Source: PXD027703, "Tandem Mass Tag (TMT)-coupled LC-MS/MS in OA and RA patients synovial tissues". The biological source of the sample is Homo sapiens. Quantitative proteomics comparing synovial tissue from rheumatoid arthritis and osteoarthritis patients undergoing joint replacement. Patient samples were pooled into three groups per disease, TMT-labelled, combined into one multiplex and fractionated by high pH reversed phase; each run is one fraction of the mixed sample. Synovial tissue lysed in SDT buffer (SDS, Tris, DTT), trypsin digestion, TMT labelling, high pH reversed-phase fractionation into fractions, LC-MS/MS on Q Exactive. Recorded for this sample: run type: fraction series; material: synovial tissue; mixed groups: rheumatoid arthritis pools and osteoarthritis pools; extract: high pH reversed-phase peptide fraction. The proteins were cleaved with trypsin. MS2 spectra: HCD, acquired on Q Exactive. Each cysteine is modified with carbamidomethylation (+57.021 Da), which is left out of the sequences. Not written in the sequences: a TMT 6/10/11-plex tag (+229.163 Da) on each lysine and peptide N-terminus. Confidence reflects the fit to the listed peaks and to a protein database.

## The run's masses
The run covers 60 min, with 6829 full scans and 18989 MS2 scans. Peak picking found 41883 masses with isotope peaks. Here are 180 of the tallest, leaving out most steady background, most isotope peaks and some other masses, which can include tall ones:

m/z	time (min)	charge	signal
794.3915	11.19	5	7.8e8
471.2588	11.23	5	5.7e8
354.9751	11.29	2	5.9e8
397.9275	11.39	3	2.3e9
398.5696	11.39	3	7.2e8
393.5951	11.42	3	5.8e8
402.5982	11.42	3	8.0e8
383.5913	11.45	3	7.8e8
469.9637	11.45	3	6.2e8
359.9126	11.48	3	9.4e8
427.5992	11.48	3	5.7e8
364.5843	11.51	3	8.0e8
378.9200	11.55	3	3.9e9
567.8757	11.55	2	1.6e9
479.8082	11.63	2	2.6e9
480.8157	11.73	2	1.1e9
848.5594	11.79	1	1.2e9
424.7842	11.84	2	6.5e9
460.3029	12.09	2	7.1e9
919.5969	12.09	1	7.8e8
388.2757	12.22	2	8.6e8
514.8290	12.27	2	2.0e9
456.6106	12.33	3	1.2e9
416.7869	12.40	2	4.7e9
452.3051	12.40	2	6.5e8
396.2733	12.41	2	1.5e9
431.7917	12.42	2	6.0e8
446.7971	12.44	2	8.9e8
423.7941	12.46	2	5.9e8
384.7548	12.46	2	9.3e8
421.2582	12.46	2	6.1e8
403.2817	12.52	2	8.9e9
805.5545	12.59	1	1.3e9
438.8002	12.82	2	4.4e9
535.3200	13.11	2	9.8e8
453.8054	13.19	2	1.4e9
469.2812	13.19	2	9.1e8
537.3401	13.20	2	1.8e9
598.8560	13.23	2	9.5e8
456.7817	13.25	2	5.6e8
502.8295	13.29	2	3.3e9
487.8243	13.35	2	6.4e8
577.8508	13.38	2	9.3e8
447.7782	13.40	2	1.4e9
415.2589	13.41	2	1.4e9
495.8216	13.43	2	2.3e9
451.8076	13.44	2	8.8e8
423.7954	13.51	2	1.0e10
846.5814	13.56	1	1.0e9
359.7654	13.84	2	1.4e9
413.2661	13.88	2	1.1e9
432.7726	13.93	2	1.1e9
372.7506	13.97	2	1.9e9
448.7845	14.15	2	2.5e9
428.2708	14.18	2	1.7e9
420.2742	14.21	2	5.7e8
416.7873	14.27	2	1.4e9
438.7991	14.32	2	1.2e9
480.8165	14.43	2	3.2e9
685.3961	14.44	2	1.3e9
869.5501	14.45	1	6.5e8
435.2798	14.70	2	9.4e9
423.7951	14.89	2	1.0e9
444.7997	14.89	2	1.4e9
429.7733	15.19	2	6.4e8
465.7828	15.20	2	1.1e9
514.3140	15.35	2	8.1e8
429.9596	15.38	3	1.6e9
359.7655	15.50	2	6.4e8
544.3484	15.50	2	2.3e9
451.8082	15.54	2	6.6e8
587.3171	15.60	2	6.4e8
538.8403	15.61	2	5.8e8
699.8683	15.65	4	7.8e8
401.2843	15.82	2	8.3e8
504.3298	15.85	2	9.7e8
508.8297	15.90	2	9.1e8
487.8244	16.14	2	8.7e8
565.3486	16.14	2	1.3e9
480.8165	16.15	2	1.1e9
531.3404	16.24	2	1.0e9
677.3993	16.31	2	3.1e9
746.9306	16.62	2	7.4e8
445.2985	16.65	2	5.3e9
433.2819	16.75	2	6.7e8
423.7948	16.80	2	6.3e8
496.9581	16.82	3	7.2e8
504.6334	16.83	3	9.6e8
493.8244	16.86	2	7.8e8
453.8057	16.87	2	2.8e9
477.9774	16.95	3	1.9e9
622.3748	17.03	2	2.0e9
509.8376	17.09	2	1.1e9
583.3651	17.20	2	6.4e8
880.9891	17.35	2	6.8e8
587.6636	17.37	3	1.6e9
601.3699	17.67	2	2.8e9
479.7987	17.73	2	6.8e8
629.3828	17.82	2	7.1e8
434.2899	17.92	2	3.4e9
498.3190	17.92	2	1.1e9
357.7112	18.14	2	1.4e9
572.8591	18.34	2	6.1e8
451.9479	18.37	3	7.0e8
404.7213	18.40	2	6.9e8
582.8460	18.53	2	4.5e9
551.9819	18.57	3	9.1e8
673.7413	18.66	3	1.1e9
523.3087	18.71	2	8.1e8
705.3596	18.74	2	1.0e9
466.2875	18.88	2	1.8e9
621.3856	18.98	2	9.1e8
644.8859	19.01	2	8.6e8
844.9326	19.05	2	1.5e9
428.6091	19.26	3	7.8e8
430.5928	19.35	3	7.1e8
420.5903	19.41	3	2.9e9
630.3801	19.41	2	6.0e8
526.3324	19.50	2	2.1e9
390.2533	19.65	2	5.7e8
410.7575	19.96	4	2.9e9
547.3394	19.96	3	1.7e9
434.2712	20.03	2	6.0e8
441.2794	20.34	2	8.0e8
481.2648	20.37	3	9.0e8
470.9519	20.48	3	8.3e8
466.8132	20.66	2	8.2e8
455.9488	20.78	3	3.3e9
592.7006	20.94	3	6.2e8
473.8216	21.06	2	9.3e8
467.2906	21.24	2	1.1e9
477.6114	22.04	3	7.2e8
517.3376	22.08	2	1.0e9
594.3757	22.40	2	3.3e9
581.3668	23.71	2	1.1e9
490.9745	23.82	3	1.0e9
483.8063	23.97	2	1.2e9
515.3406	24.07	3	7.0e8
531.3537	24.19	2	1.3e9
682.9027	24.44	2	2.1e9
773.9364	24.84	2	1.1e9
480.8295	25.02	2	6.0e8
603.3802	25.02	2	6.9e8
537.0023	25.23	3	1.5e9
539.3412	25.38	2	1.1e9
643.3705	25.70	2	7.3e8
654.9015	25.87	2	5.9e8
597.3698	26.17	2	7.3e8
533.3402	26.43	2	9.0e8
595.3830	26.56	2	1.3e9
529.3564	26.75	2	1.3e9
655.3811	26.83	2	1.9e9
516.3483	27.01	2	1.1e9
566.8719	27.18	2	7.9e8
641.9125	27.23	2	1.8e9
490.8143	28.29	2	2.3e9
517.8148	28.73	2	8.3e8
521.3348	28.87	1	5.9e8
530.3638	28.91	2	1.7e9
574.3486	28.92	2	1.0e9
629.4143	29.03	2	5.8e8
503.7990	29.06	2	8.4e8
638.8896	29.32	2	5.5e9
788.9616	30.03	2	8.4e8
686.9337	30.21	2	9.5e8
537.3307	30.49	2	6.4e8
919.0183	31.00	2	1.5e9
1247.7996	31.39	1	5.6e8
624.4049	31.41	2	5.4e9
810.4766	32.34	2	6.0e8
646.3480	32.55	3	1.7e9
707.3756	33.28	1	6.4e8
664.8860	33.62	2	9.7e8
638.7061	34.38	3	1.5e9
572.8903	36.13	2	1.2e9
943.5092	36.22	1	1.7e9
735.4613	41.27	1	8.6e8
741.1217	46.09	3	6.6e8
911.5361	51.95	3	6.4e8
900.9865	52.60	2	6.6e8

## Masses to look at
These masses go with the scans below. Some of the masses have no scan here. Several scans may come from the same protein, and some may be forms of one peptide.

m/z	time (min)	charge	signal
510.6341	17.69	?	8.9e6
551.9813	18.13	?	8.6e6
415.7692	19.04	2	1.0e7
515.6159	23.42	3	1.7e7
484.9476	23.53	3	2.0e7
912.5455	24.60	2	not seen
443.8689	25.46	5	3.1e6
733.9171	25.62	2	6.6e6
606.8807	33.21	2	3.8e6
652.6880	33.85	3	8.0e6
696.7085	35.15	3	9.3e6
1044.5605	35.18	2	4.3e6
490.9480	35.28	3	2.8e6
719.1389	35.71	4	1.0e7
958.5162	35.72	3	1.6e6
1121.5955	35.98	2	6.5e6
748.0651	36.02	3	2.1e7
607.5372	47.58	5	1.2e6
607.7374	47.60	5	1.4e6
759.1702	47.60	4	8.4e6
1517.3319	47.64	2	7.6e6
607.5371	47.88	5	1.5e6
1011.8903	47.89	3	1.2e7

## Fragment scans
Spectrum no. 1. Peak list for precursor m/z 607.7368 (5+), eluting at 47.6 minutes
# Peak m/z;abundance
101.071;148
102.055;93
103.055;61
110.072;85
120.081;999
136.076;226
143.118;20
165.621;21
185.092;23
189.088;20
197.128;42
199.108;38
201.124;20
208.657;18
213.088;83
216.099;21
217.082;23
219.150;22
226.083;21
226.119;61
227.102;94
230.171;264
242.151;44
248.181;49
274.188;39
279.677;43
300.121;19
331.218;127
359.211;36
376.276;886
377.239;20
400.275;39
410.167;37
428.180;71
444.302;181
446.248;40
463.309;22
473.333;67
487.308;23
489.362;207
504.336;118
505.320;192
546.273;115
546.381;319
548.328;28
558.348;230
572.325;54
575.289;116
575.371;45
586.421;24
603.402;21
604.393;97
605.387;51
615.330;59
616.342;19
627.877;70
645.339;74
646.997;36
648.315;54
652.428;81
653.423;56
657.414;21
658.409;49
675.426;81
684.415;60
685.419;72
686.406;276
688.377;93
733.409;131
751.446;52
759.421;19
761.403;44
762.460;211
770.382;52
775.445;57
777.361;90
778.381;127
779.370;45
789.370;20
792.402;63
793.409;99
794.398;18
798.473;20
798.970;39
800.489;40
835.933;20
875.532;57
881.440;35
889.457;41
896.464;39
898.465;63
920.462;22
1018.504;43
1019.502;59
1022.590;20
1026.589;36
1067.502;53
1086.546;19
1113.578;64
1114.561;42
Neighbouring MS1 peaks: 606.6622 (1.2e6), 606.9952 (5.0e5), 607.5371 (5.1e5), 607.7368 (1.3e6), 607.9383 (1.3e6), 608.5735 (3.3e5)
Top candidate: TLNQPDSQLQLTTGN(+0.98)GLFLSEGLK selected as M+1 [0.80]
Protein: Alpha-1-antitrypsin (SERPINA1, P01009), if the peptide is right
Ions assigned:
* 120.081 = Imm-F
* 376.276 = y1+
* 546.381 = y3+
* 686.406 = b4+
* 230.171 = intact tag
* 558.348 = b3+
* 762.460 = y5+
* 489.362 = y2+
* 444.302 = b2+
* 101.071 = Imm-Q
* 733.409 = y12++
* 331.218 = b1+
* 102.055 = Imm-E
* 213.088 = PD internal
* 675.426 = y4+
* 428.180 = QPDS internal
* 1113.578 = b8+
* 226.119 = QP internal
* 875.532 = y6+
* 658.409 = a4+
* 242.151 = QL internal
* 217.082 = SE internal
* 185.092 = PD-CO internal
* 657.414 = y4-H2O+
* 216.099 = SQ internal
* 201.124 = LS internal
* 189.088 = SE-CO internal
* 300.121 = PDS internal

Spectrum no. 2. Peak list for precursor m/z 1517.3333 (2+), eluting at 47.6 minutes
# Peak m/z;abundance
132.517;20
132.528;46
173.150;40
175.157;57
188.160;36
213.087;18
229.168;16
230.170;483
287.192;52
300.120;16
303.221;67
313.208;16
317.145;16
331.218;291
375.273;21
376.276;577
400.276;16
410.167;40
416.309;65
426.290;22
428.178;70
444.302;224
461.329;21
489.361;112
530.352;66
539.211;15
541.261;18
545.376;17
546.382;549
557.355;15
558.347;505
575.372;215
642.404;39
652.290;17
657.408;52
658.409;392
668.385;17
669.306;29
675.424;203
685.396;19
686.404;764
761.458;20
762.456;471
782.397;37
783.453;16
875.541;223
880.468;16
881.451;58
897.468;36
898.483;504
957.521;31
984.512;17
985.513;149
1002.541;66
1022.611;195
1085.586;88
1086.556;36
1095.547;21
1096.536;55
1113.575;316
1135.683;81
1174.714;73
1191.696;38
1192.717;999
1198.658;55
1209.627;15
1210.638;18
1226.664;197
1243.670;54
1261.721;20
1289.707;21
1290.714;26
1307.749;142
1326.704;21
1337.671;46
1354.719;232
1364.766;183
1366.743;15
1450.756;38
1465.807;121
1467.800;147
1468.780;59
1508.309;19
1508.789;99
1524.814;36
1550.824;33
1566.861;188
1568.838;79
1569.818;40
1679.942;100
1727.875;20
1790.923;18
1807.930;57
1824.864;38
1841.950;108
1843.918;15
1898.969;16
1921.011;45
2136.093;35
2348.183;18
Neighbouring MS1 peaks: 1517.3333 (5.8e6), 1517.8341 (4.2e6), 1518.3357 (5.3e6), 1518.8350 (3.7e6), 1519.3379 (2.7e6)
Top candidate: TLNQPDSQLQLTTGN(+0.98)GLFLSEGLK [0.99]
Protein: Alpha-1-antitrypsin (SERPINA1, P01009)
Ions assigned:
* 1192.717 = y9+
* 686.404 = b4+
* 376.276 = y1+
* 546.382 = y3+
* 558.347 = b3+
* 898.483 = b6+
* 230.170 = intact tag
* 762.456 = y5+
* 658.409 = a4+
* 1113.575 = b8+
* 331.218 = b1+
* 1354.719 = b10+
* 444.302 = b2+
* 875.541 = y6+
* 675.424 = y4+
* 1226.664 = b9+
* 1022.611 = y7+
* 1566.861 = y13+
* 1364.766 = y11+
* 985.513 = b7+
* 1467.800 = b11+
* 1307.749 = y10+
* 1465.807 = y12+
* 489.361 = y2+
* 1841.950 = b15+
* 1679.942 = y14+
* 1085.586 = a8+
* 1135.683 = y8+
* 1568.838 = b12+
* 1174.714 = y9-H2O+
* 428.178 = QPDS internal
* 303.221 = a1+
* 530.352 = a3+
* 416.309 = a2+
* 881.451 = b6-NH3+
* 1198.658 = a9+
* 657.408 = y4-H2O+
* 957.521 = a7+
* 1290.714 = y10-NH3+
* 426.290 = b2-H2O+
* 541.261 = PDSQL internal
* 1210.638 = b9-NH3+ isotope
* 213.087 = PD internal
* 880.468 = b6-H2O+
* 783.453 = b5+
* 1898.969 = b16+
* 300.120 = PDS internal
* 1209.627 = b9-NH3+

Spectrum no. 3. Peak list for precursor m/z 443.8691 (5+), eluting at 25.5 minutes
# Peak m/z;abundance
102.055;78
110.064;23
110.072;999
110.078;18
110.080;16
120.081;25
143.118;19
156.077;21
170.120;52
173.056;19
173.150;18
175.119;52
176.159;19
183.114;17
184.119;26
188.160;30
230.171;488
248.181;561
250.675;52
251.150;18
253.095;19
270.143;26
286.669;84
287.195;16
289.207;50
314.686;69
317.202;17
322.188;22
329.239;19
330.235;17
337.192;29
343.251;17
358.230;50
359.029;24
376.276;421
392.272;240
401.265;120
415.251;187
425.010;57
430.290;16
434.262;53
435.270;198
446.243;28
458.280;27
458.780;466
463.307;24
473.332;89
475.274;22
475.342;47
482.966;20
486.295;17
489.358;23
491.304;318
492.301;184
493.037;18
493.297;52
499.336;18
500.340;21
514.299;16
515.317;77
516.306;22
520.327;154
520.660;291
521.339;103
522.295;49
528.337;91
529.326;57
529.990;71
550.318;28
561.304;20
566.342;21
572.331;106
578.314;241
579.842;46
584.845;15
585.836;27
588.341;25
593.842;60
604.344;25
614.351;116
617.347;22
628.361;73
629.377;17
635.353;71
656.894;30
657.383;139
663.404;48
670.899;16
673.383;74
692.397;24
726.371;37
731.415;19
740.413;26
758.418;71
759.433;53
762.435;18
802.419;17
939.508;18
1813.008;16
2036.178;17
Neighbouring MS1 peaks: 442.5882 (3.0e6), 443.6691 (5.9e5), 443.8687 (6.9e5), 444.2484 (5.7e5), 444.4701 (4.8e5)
Top candidate: no confident match

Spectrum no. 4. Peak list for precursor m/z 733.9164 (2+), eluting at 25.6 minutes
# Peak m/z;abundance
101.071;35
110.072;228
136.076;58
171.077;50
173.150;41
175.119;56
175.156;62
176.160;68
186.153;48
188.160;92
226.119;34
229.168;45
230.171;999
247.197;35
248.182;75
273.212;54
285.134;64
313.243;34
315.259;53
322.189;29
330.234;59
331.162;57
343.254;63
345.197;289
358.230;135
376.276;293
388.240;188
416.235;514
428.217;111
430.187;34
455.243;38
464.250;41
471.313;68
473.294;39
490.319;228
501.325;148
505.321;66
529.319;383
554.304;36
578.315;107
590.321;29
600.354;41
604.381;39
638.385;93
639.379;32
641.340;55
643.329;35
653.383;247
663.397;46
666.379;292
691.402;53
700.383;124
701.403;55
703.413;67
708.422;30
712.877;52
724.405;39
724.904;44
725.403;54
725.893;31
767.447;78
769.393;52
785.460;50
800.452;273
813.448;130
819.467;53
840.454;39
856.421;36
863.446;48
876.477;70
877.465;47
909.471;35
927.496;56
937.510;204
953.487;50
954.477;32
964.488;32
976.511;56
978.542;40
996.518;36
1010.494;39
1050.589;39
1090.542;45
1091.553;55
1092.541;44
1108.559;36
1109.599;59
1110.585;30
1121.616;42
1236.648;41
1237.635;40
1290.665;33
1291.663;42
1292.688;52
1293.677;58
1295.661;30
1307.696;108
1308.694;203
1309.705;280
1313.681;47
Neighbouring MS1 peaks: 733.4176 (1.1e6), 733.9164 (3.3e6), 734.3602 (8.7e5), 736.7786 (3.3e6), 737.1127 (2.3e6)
Top candidate: DAIHFYNK selected as M+1 [0.90]
Protein: Stress-induced-phosphoprotein 1 (STIP1, P31948)
Ions assigned:
* 230.171 = intact tag
* 416.235 = b2+
* 529.319 = b3+
* 376.276 = y1+
* 666.379 = b4+
* 345.197 = b1+
* 800.452 = y4+
* 653.383 = y3+
* 110.072 = Imm-H
* 490.319 = y2+
* 937.510 = y5+
* 388.240 = a2+
* 501.325 = a3+
* 813.448 = b5+
* 638.385 = a4+
* 285.134 = HF internal
* 136.076 = Imm-Y
* 976.511 = b6+
* 725.403 = precursor-NH3++ isotope
* 724.904 = precursor-NH3++
* 724.405 = precursor-H2O++
* 1050.589 = y6+
* 473.294 = y2-NH3+
* 322.189 = AIH internal

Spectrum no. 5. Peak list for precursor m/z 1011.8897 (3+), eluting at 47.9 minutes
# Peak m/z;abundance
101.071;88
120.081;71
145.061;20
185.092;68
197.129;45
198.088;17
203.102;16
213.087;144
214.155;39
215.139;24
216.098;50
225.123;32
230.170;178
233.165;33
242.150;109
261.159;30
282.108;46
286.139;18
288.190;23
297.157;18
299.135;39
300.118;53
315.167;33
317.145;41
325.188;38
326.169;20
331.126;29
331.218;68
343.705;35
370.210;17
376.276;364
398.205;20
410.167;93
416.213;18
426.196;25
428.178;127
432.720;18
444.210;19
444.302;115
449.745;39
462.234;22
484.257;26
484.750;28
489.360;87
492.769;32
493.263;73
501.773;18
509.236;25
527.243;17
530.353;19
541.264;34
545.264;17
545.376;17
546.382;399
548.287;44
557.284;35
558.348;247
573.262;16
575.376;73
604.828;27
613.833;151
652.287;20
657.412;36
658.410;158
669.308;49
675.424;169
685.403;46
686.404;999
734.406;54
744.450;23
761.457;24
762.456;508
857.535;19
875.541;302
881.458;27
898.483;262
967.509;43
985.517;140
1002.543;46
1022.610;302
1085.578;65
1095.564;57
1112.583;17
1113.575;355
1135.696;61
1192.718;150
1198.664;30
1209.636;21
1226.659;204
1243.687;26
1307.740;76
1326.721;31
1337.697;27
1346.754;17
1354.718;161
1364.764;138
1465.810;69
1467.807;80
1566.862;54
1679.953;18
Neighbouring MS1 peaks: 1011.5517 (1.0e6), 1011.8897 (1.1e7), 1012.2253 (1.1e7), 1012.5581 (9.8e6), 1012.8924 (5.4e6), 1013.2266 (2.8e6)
Same neutral mass as scan 2, at another charge and at about the same time. The peaks in common include that scan's y7+, y8+, y9+, y10+, y11+, y12+, y13+ and y14+.
Top candidate: TLNQPDSQLQLTTGN(+0.98)GLFLSEGLK [0.99]
Protein: Alpha-1-antitrypsin (SERPINA1, P01009)
Ions assigned:
* 686.404 = b4+
* 762.456 = y5+
* 546.382 = y3+
* 376.276 = y1+
* 1113.575 = b8+
* 875.541 = y6+
* 1022.610 = y7+
* 898.483 = b6+
* 558.348 = b3+
* 1226.659 = b9+
* 230.170 = intact tag
* 675.424 = y4+
* 1354.718 = b10+
* 658.410 = a4+
* 1192.718 = y9+
* 213.087 = PD internal
* 985.517 = b7+
* 1364.764 = y11+
* 428.178 = QPDS internal
* 444.302 = b2+
* 242.150 = QL internal
* 101.071 = Imm-Q
* 489.360 = y2+
* 1467.807 = b11+
* 1307.740 = y10+
* 120.081 = Imm-F
* 1465.810 = y12+
* 185.092 = PD-CO internal
* 331.218 = b1+
* 1085.578 = a8+
* 1135.696 = y8+
* 1095.564 = b8-H2O+
* 1566.862 = y13+
* 300.118 = PDS internal
* 216.098 = SQ internal
* 282.108 = PDS-H2O internal
* 197.129 = LT-H2O internal
* 967.509 = b7-H2O+
* 214.155 = QL-CO internal
* 657.412 = y4-H2O+
* 541.264 = PDSQL internal
* 233.165 = LF-CO internal
* 1326.721 = a10+
* 261.159 = LF internal
* 1198.664 = a9+
* 331.126 = DSQ internal
* 1337.697 = b10-NH3+
* 881.458 = b6-NH3+
* 215.139 = LT internal
* 744.450 = y5-H2O+
* 1209.636 = b9-NH3+
* 530.353 = a3+
* 444.210 = DSQL internal
* 857.535 = y6-H2O+
* 1679.953 = y14+
* 286.139 = N(+0.98)GL internal
* 198.088 = SQ-H2O internal
* 370.210 = QLQ internal
* 1346.754 = y11-H2O+
* 203.102 = TT internal

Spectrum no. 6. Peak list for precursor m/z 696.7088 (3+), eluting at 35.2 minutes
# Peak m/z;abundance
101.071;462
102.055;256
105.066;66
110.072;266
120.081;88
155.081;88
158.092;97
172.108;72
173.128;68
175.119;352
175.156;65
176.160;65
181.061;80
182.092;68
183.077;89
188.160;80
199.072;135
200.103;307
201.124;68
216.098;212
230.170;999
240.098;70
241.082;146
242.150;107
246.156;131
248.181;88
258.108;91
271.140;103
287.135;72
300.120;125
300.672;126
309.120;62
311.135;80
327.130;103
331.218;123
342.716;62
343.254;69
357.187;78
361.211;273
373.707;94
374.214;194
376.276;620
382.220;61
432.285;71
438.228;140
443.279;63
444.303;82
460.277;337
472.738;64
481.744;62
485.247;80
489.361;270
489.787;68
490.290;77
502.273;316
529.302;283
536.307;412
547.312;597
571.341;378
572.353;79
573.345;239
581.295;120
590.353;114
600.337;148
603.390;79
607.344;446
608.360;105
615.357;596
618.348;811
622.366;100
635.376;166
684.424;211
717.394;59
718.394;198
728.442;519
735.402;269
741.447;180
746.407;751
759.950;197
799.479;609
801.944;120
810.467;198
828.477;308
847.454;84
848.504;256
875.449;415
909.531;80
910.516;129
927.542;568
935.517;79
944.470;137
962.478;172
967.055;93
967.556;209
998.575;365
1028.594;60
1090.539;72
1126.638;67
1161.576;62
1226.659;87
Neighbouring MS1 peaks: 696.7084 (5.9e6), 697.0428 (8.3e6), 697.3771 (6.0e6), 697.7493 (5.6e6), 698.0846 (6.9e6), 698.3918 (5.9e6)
Top candidate: MVSAQESQAQAILQQAR [0.99]
Protein: Collagen alpha-1(V) chain (COL5A1, P20908)
Ions assigned:
* 230.170 = intact tag
* 618.348 = b4+
* 746.407 = b5+
* 799.479 = y7+
* 547.312 = b3+
* 615.357 = y5+
* 927.542 = y8+
* 728.442 = y6+
* 101.071 = Imm-Q
* 875.449 = b6+
* 998.575 = y9+
* 175.119 = y1+
* 460.277 = b2+
* 502.273 = y4+
* 200.103 = AQ internal
* 529.302 = b3-H2O+
* 361.211 = b1+
* 102.055 = Imm-E
* 216.098 = SQ internal
* 374.214 = y3+
* 962.478 = b7+
* 600.337 = b4-H2O+
* 944.470 = b7-H2O+
* 246.156 = y2+
* 910.516 = y8-NH3+
* 590.353 = a4+
* 242.150 = LQ internal
* 271.140 = AQA internal
* 158.092 = y1-NH3+
* 258.108 = QE internal
* 847.454 = a6+
* 485.247 = y4-NH3+
* 357.187 = y3-NH3+
* 172.108 = AQ-CO internal
* 287.135 = SAQ internal
* 1090.539 = b8+
* 432.285 = a2+
* 240.098 = QE-H2O internal
* 1126.638 = y10+
* 1161.576 = b9+

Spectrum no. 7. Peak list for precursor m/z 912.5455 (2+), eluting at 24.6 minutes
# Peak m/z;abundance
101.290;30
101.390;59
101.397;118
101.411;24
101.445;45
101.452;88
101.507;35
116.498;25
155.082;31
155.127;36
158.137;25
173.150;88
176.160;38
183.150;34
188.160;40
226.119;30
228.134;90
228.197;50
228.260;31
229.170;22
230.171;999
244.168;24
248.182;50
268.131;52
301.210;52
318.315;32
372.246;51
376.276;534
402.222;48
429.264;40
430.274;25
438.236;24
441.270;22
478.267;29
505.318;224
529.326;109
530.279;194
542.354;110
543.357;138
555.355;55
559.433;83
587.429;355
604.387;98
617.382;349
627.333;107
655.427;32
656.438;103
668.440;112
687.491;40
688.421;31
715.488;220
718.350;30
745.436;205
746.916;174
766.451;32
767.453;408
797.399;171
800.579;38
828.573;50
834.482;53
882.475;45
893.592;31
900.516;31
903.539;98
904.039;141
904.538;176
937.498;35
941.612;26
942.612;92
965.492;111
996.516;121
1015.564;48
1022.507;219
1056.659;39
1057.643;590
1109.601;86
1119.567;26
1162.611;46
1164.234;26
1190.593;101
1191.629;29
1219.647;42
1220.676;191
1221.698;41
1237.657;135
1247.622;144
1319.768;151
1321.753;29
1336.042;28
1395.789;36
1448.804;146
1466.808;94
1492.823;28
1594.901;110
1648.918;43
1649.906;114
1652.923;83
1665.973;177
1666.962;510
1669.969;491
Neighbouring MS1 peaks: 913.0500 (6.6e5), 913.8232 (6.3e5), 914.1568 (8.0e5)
Top candidate: KQINDYVEK [0.99]
Protein: Alpha-1-antitrypsin (SERPINA1, P01009)
Ions assigned:
* 230.171 = intact tag
* 1057.643 = b5+
* 376.276 = y1+
* 767.453 = y4+
* 587.429 = b1+
* 505.318 = y2+
* 715.488 = b2+
* 904.538 = precursor-NH3++ isotope
* 1319.768 = b7+
* 1448.804 = b8+
* 904.039 = precursor-NH3++
* 1237.657 = y8+
* 996.516 = y6+
* 529.326 = b5++
* 903.539 = precursor-H2O++
* 604.387 = y3+
* 942.612 = b4+
* 1109.601 = y7+
* 559.433 = a1+
* 828.573 = b3+
* 882.475 = y5+
* 1219.647 = y8-H2O+
* 687.491 = a2+
* 800.579 = a3+

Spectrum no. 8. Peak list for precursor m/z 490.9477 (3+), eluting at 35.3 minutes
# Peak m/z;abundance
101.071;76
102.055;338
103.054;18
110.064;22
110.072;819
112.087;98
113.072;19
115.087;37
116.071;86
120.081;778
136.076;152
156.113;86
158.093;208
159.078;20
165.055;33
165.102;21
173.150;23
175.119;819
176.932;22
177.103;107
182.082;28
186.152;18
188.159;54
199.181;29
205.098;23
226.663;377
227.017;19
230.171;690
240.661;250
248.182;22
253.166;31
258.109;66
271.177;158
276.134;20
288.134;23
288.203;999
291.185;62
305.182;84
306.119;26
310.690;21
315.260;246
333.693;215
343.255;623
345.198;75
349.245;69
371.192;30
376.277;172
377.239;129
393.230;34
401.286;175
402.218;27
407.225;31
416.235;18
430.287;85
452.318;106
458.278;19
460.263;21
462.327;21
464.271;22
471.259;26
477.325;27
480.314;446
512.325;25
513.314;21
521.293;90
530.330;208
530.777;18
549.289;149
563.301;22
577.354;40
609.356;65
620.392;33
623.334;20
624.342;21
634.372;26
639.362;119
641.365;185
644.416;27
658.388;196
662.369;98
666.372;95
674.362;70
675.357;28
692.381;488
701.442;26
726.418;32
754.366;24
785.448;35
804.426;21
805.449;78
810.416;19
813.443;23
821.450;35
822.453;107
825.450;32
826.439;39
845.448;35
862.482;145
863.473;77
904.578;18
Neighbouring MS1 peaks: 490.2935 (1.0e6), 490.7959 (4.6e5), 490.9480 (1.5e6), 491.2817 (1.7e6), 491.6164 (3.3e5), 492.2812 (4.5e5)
Top candidate: IHEGFQELLR [0.99]
Protein: Alpha-1-antitrypsin (SERPINA1, P01009)
Ions assigned:
* 288.203 = y2+
* 110.072 = Imm-H
* 175.119 = y1+
* 120.081 = Imm-F
* 230.171 = intact tag
* 343.255 = b1+
* 480.314 = b2+
* 102.055 = Imm-E
* 240.661 = b2++
* 315.260 = a1+
* 333.693 = b4++
* 530.330 = y4+
* 158.093 = y1-NH3+
* 658.388 = y5+
* 641.365 = y5-NH3+
* 401.286 = y3+
* 271.177 = y2-NH3+
* 862.482 = y7+
* 177.103 = GF-CO internal
* 452.318 = a2+
* 112.087 = Imm-R-NH3
* 666.372 = b4+
* 305.182 = b3++
* 101.071 = Imm-Q
* 258.109 = QE internal
* 609.356 = b3+
* 785.448 = a5+
* 845.448 = y7-NH3+
* 407.225 = b5++
* 371.192 = QEL internal
* 471.259 = b6++
* 512.325 = y4-H2O+
* 205.098 = GF internal
* 813.443 = b5+
* 276.134 = FQ internal

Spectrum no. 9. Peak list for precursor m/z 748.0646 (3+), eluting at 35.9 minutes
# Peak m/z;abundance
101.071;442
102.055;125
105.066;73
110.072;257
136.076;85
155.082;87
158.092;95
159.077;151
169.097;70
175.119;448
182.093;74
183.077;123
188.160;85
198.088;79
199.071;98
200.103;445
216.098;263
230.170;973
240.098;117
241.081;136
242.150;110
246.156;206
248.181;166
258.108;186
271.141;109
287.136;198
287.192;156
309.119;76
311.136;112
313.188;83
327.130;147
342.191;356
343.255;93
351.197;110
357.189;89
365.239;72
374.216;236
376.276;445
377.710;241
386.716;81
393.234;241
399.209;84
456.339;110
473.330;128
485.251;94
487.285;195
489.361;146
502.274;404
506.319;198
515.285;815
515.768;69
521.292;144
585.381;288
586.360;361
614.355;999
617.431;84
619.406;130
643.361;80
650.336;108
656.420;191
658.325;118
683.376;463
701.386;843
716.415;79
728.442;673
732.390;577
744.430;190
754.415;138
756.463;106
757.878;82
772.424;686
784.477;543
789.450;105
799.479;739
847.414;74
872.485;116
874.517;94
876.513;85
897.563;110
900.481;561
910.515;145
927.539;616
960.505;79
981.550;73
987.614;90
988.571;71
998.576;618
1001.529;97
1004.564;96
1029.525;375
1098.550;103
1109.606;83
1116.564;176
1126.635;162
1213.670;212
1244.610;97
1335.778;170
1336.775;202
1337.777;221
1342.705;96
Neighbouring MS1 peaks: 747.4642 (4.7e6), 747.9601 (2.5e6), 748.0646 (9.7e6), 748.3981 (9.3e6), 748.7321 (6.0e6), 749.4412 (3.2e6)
Against scan 6, the neutral mass is about 154.07 Da heavier. Shared peaks include scan 6's y2+, y3+, y4+, y6+, y7+, y8+, y9+ and y10+. Moved by the same mass: that scan's b1+ to 515.285 (b3+ here), b2+ to 614.355 (b4+ here), b3+ to 701.386 (b5+ here), b4+ to 772.424 (b6+ here), b5+ to 900.481 (b7+ here).
Top candidate: GPMVSAQESQAQAILQQAR [0.99]
Protein: Collagen alpha-1(V) chain (COL5A1, P20908)
Ions assigned:
* 614.355 = b4+
* 230.170 = intact tag
* 701.386 = b5+
* 515.285 = b3+
* 799.479 = y7+
* 772.424 = b6+
* 728.442 = y6+
* 998.576 = y9+
* 927.539 = y8+
* 900.481 = b7+
* 683.376 = b5-H2O+
* 175.119 = y1+
* 200.103 = AQ internal
* 101.071 = Imm-Q
* 502.274 = y4+
* 1029.525 = b8+
* 586.360 = a4+
* 216.098 = SQ internal
* 374.216 = y3+
* 1213.670 = y11+
* 246.156 = y2+
* 287.136 = SAQ internal
* 744.430 = a6+
* 258.108 = QE internal
* 1116.564 = b9+
* 1126.635 = y10+
* 287.192 = b1+
* 159.077 = SA internal
* 910.515 = y8-NH3+
* 754.415 = b6-H2O+
* 102.055 = Imm-E
* 240.098 = QE-H2O internal
* 872.485 = a7+
* 242.150 = LQ internal
* 271.141 = AQA internal
* 1098.550 = b9-H2O+
* 1001.529 = a8+
* 1244.610 = b10+
* 1342.705 = y12+
* 158.092 = y1-NH3+
* 485.251 = y4-NH3+
* 357.189 = y3-NH3+
* 1109.606 = y10-NH3+
* 313.188 = QAI internal
* 198.088 = SQ-H2O internal
* 981.550 = y9-NH3+

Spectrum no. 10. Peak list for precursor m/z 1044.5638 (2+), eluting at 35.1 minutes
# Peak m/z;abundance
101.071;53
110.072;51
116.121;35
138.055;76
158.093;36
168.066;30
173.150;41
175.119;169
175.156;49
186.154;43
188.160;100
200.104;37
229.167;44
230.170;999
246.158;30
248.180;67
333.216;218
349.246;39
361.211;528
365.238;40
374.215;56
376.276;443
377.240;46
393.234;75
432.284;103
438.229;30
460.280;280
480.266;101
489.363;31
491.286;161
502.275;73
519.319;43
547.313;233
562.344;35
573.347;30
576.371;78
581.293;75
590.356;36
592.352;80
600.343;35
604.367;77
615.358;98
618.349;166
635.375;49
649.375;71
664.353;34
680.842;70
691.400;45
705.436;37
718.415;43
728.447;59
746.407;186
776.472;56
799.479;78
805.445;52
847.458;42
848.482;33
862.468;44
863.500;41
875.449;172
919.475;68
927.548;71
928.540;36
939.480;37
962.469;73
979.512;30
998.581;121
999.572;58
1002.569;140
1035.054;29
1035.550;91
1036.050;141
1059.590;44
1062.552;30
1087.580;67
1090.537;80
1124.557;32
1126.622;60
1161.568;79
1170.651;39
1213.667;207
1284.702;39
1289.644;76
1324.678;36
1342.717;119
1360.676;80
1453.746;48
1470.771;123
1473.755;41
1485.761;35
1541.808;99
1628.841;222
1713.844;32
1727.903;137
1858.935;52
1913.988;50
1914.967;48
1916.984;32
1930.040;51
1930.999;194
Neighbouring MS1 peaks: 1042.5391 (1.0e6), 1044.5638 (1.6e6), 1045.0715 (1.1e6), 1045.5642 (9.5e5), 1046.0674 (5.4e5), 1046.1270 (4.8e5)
The same neutral mass as scan 6, in a different charge state and at about the same time. Shared peaks include scan 6's y3+, y4+, y5+, y6+, y7+, y8+, y9+ and y10+.
Top candidate: MVSAQESQAQAILQQAR [0.99]
Protein: Collagen alpha-1(V) chain (COL5A1, P20908)
Ions assigned:
* 230.170 = intact tag
* 361.211 = b1+
* 460.280 = b2+
* 547.313 = b3+
* 1628.841 = y15+
* 333.216 = a1+
* 1213.667 = y11+
* 746.407 = b5+
* 875.449 = b6+
* 175.119 = y1+
* 618.349 = b4+
* 491.286 = y9-NH3++
* 1036.050 = precursor-NH3++
* 1727.903 = y16+
* 1470.771 = y13+
* 998.581 = y9+
* 1342.717 = y12+
* 432.284 = a2+
* 1541.808 = y14+
* 615.358 = y5+
* 1035.550 = precursor-H2O++
* 1360.676 = b11+
* 1090.537 = b8+
* 1161.568 = b9+
* 799.479 = y7+
* 1289.644 = b10+
* 962.469 = b7+
* 502.275 = y4+
* 927.548 = y8+
* 1126.622 = y10+
* 728.447 = y6+
* 374.215 = y3+
* 101.071 = Imm-Q
* 1913.988 = b16+
* 1453.746 = y13-NH3+
* 718.415 = a5+
* 519.319 = a3+
* 847.458 = a6+
* 1473.755 = b12+
* 200.104 = AQ internal
* 158.093 = y1-NH3+
* 590.356 = a4+
* 1324.678 = y12-H2O+
* 600.343 = b4-H2O+
* 1062.552 = a8+
* 246.158 = y2+

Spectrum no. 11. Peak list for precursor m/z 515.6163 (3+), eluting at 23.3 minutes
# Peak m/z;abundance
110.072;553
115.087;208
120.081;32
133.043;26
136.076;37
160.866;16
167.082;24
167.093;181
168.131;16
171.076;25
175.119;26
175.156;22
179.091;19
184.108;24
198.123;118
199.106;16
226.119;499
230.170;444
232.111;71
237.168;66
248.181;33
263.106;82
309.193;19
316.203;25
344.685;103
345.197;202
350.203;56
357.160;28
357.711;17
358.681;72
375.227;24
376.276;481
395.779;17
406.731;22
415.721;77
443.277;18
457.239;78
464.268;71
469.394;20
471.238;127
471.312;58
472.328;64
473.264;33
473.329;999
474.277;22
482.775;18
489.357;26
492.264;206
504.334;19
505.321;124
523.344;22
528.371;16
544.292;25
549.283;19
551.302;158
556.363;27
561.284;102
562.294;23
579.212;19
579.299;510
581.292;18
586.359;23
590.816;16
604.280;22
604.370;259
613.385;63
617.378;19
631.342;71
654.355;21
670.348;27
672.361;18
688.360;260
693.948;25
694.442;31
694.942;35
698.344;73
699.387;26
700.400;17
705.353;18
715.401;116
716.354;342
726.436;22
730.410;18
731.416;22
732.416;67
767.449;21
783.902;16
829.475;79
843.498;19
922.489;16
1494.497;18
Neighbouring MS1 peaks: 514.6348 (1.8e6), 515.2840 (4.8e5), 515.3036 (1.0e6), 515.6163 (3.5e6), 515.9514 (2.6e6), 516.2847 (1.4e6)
Top candidate: DFSHPQMPK [0.99]
Protein: T-complex protein 1 subunit epsilon (CCT5, P48643)
Ions assigned:
* 473.329 = y2+
* 110.072 = Imm-H
* 579.299 = b3+
* 226.119 = PQ internal
* 376.276 = y1+
* 230.170 = intact tag
* 716.354 = b4+
* 688.360 = a4+
* 604.370 = y3+
* 492.264 = b2+
* 345.197 = b1+
* 551.302 = a3+
* 471.238 = b6++
* 198.123 = PQ-CO internal
* 715.401 = y4-NH3+
* 561.284 = b3-H2O+
* 829.475 = y5+
* 698.344 = b4-H2O+
* 358.681 = b4++
* 464.268 = a2+
* 732.416 = y4+
* 237.168 = y2++
* 120.081 = Imm-F
* 357.160 = PQM internal
* 586.359 = y3-H2O+
* 406.731 = y5-NH3++

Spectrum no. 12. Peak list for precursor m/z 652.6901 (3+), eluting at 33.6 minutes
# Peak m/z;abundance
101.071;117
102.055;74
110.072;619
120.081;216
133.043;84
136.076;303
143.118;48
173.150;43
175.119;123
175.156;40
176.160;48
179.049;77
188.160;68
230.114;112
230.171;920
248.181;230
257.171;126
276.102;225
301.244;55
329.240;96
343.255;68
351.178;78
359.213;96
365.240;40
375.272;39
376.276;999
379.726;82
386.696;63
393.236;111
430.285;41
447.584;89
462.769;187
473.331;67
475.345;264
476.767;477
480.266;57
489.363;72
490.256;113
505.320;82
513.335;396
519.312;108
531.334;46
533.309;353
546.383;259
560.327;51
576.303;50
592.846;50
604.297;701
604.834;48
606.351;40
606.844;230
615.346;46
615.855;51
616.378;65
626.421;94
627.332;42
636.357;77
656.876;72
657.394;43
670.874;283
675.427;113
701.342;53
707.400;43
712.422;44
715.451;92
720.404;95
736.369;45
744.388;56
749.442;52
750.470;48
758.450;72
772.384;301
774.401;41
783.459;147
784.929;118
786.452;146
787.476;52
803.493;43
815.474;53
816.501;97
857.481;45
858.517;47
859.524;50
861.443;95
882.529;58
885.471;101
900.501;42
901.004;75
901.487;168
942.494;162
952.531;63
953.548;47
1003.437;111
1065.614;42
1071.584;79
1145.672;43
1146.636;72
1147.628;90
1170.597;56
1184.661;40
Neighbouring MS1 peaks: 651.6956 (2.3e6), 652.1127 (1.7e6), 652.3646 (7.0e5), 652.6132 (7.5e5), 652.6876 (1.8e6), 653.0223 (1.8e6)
Top candidate: EMNPALGIDCLHK [0.99]
Protein: T-complex protein 1 subunit epsilon (CCT5, P48643)
Ions assigned:
* 376.276 = y1+
* 230.171 = intact tag
* 604.297 = b3+
* 110.072 = Imm-H
* 513.335 = y2+
* 772.384 = b5+
* 901.487 = y5+
* 942.494 = b7+
* 786.452 = y4+
* 257.171 = y2++
* 490.256 = b2+
* 885.471 = b6+
* 359.213 = b1+
* 626.421 = y3+
* 133.043 = Imm-C(cam)
* 1071.584 = y7+
* 102.055 = Imm-E
* 744.388 = a5+
* 1170.597 = b9+
* 701.342 = b4+
* 576.303 = a3+
* 857.481 = a6+
* 1184.661 = y8+

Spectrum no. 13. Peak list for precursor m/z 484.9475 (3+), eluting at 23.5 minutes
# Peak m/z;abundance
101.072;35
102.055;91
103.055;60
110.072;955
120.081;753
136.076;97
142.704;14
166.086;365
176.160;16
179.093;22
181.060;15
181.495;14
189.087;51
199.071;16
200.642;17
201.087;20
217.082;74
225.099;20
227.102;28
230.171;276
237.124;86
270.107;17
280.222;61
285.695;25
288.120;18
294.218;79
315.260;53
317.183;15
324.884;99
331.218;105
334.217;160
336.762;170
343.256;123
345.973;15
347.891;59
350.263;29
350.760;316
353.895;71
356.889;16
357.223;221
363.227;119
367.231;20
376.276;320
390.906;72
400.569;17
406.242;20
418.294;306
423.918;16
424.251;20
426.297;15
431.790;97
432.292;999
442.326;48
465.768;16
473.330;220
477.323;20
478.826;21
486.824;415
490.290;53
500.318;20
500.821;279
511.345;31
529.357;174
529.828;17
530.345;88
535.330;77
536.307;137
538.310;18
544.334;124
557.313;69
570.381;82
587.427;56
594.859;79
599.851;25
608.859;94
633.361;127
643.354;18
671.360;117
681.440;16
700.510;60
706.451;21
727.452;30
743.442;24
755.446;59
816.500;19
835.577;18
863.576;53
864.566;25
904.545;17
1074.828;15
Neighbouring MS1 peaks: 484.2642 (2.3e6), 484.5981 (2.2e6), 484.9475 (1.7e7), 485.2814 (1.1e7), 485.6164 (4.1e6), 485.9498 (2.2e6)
Top candidate: KLYHSEAF [0.98]
Protein: Alpha-1-antitrypsin (SERPINA1, P01009)
Ions assigned:
* 432.292 = b3++
* 110.072 = Imm-H
* 120.081 = Imm-F
* 166.086 = y1+
* 350.760 = b2++
* 500.821 = b4++
* 230.171 = intact tag
* 544.334 = b5++
* 136.076 = Imm-Y
* 608.859 = b6++
* 102.055 = Imm-E
* 237.124 = y2+
* 294.218 = b1++
* 535.330 = b5-H2O++
* 217.082 = SE internal
* 700.510 = b2+
* 587.427 = b1+
* 863.576 = b3+
* 189.087 = SE-CO internal
* 599.851 = b6-H2O++
* 225.099 = HS internal
* 201.087 = EA internal
* 835.577 = a3+
* 288.120 = SEA internal
* 270.107 = SEA-H2O internal
* 199.071 = SE-H2O internal

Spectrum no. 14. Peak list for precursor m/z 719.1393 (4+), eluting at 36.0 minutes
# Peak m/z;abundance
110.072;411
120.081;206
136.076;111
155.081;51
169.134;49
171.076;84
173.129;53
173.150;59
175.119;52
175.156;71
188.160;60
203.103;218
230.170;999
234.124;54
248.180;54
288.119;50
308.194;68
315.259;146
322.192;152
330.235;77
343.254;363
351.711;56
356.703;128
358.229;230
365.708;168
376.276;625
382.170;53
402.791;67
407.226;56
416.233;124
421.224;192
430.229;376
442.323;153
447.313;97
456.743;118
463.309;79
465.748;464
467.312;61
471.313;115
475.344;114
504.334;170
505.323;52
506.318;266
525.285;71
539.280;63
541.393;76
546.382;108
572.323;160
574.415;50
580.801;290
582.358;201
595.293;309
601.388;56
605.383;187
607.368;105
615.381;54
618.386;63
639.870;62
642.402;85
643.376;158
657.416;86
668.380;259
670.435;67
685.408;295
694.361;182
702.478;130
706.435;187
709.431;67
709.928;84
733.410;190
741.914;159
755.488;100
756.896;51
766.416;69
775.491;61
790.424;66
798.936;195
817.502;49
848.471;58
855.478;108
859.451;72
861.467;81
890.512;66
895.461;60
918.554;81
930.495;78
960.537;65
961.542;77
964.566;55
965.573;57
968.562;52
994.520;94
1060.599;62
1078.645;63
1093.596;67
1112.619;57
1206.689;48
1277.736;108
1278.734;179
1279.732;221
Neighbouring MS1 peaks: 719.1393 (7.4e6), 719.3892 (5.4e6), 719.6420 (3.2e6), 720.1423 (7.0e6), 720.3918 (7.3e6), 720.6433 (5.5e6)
Top candidate: LYHSEAFTVNFGDTEEAKK [0.99]
Protein: Alpha-1-antitrypsin (SERPINA1, P01009)
Ions assigned:
* 230.170 = intact tag
* 376.276 = y1+
* 465.748 = b6++
* 110.072 = Imm-H
* 430.229 = b5++
* 343.254 = b1+
* 580.801 = b8-H2O++
* 506.318 = b2+
* 668.380 = y8++
* 1279.732 = y7+ isotope
* 120.081 = Imm-F
* 582.358 = y6++
* 798.936 = y10++
* 421.224 = b5-H2O++
* 1278.734 = y7+
* 365.708 = b4++
* 741.914 = y9++
* 643.376 = b3+
* 322.192 = b3++
* 315.259 = a1+
* 356.703 = b4-H2O++
* 456.743 = b6-H2O++
* 136.076 = Imm-Y
* 930.495 = b6+
* 859.451 = b5+
* 402.791 = y3++
* 790.424 = y10-NH3++
* 539.280 = b7++
* 639.870 = y7++
* 467.312 = y4++
* 848.471 = y11++
* 615.381 = a3+
* 288.119 = SEA internal

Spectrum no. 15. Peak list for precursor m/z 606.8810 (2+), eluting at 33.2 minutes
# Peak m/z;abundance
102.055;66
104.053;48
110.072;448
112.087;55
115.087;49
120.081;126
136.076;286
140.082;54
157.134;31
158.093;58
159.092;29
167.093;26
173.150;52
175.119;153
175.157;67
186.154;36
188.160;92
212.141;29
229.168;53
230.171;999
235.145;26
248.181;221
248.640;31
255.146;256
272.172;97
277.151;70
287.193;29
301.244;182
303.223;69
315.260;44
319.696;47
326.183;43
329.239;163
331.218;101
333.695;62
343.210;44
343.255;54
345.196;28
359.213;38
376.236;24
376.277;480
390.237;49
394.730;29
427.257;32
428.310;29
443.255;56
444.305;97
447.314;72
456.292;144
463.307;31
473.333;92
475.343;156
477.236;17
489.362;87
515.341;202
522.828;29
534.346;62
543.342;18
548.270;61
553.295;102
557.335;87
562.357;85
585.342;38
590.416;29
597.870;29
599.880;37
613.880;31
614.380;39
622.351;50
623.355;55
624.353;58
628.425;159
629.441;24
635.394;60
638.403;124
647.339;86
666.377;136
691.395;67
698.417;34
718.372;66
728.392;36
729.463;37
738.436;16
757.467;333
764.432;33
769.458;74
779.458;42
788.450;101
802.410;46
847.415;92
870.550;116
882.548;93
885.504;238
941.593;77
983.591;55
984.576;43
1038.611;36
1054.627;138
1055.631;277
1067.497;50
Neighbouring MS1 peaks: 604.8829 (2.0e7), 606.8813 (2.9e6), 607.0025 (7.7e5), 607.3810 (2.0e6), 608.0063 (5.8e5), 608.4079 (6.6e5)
Top candidate: TLAIELAPR [0.99]
Protein: Putative dehydrogenase/reductase SDR family member 4-like 1 (DHRS4L1, P0CG22) (or a close relative)
Ions assigned:
* 230.171 = intact tag
* 757.467 = b5+
* 255.146 = y2-NH3+
* 515.341 = b3+
* 628.425 = b4+
* 175.119 = y1+
* 456.292 = y4+
* 870.550 = b6+
* 331.218 = b1+
* 444.305 = b2+
* 272.172 = y2+
* 882.548 = y8+
* 941.593 = b7+
* 769.458 = y7+
* 303.223 = a1+
* 102.055 = Imm-E
* 158.093 = y1-NH3+
* 112.087 = Imm-R-NH3
* 343.210 = y3+
* 326.183 = y3-NH3+
* 585.342 = y5+
* 698.417 = y6+
* 427.257 = LAIE internal
* 597.870 = precursor-H2O++
Likely interfering peptide: EHGLIFMETSAK [z=3] - y1+ 376.277, y2+ 447.314, y3+ 534.346, b3+ 553.295, y4+ 635.394, b4+ 666.377, y5+ 764.432, b5+ 779.458

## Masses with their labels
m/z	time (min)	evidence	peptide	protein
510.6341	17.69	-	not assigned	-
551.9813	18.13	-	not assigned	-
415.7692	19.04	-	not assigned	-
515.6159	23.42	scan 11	DFSHPQMPK	CCT5
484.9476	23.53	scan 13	KLYHSEAF	SERPINA1
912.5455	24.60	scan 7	KQINDYVEK	SERPINA1
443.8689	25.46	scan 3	not assigned	-
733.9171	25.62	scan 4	DAIHFYNK selected as M+1	STIP1
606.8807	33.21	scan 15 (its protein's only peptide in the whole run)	TLAIELAPR	DHRS4L1 (or a close relative) (rests on one peptide)
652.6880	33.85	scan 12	EMNPALGIDCLHK	CCT5
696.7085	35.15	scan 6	MVSAQESQAQAILQQAR	COL5A1
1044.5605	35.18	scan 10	MVSAQESQAQAILQQAR	COL5A1
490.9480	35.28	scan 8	IHEGFQELLR	SERPINA1
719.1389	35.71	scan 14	LYHSEAFTVNFGDTEEAKK	SERPINA1
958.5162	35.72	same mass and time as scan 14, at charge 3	LYHSEAFTVNFGDTEEAKK	SERPINA1
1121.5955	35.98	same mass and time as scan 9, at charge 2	GPMVSAQESQAQAILQQAR	COL5A1
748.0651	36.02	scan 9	GPMVSAQESQAQAILQQAR	COL5A1
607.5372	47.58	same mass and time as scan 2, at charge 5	TLNQPDSQLQLTTGN(+0.98)GLFLSEGLK	SERPINA1
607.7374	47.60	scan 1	TLNQPDSQLQLTTGN(+0.98)GLFLSEGLK selected as M+1 (uncertain)	SERPINA1, if the peptide is right
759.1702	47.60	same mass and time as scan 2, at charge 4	TLNQPDSQLQLTTGN(+0.98)GLFLSEGLK	SERPINA1
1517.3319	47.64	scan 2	TLNQPDSQLQLTTGN(+0.98)GLFLSEGLK	SERPINA1
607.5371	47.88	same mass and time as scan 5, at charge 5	TLNQPDSQLQLTTGN(+0.98)GLFLSEGLK	SERPINA1
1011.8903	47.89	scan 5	TLNQPDSQLQLTTGN(+0.98)GLFLSEGLK	SERPINA1

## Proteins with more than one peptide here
- Scans 2, 5, 7, 8, 13 and 14: 5 peptides of Alpha-1-antitrypsin (SERPINA1, P01009). These scans cover residues 116-149 and 160-187 of its 418 residues. Scan 1 may belong here too.
- Scans 6, 9 and 10: 2 peptides of Collagen alpha-1(V) chain (COL5A1, P20908). These scans cover residues 536-554 of its 1838 residues.
- Scans 11 and 12: 2 peptides of T-complex protein 1 subunit epsilon (CCT5, P48643). These scans cover residues 233-241 and 484-496 of its 541 residues.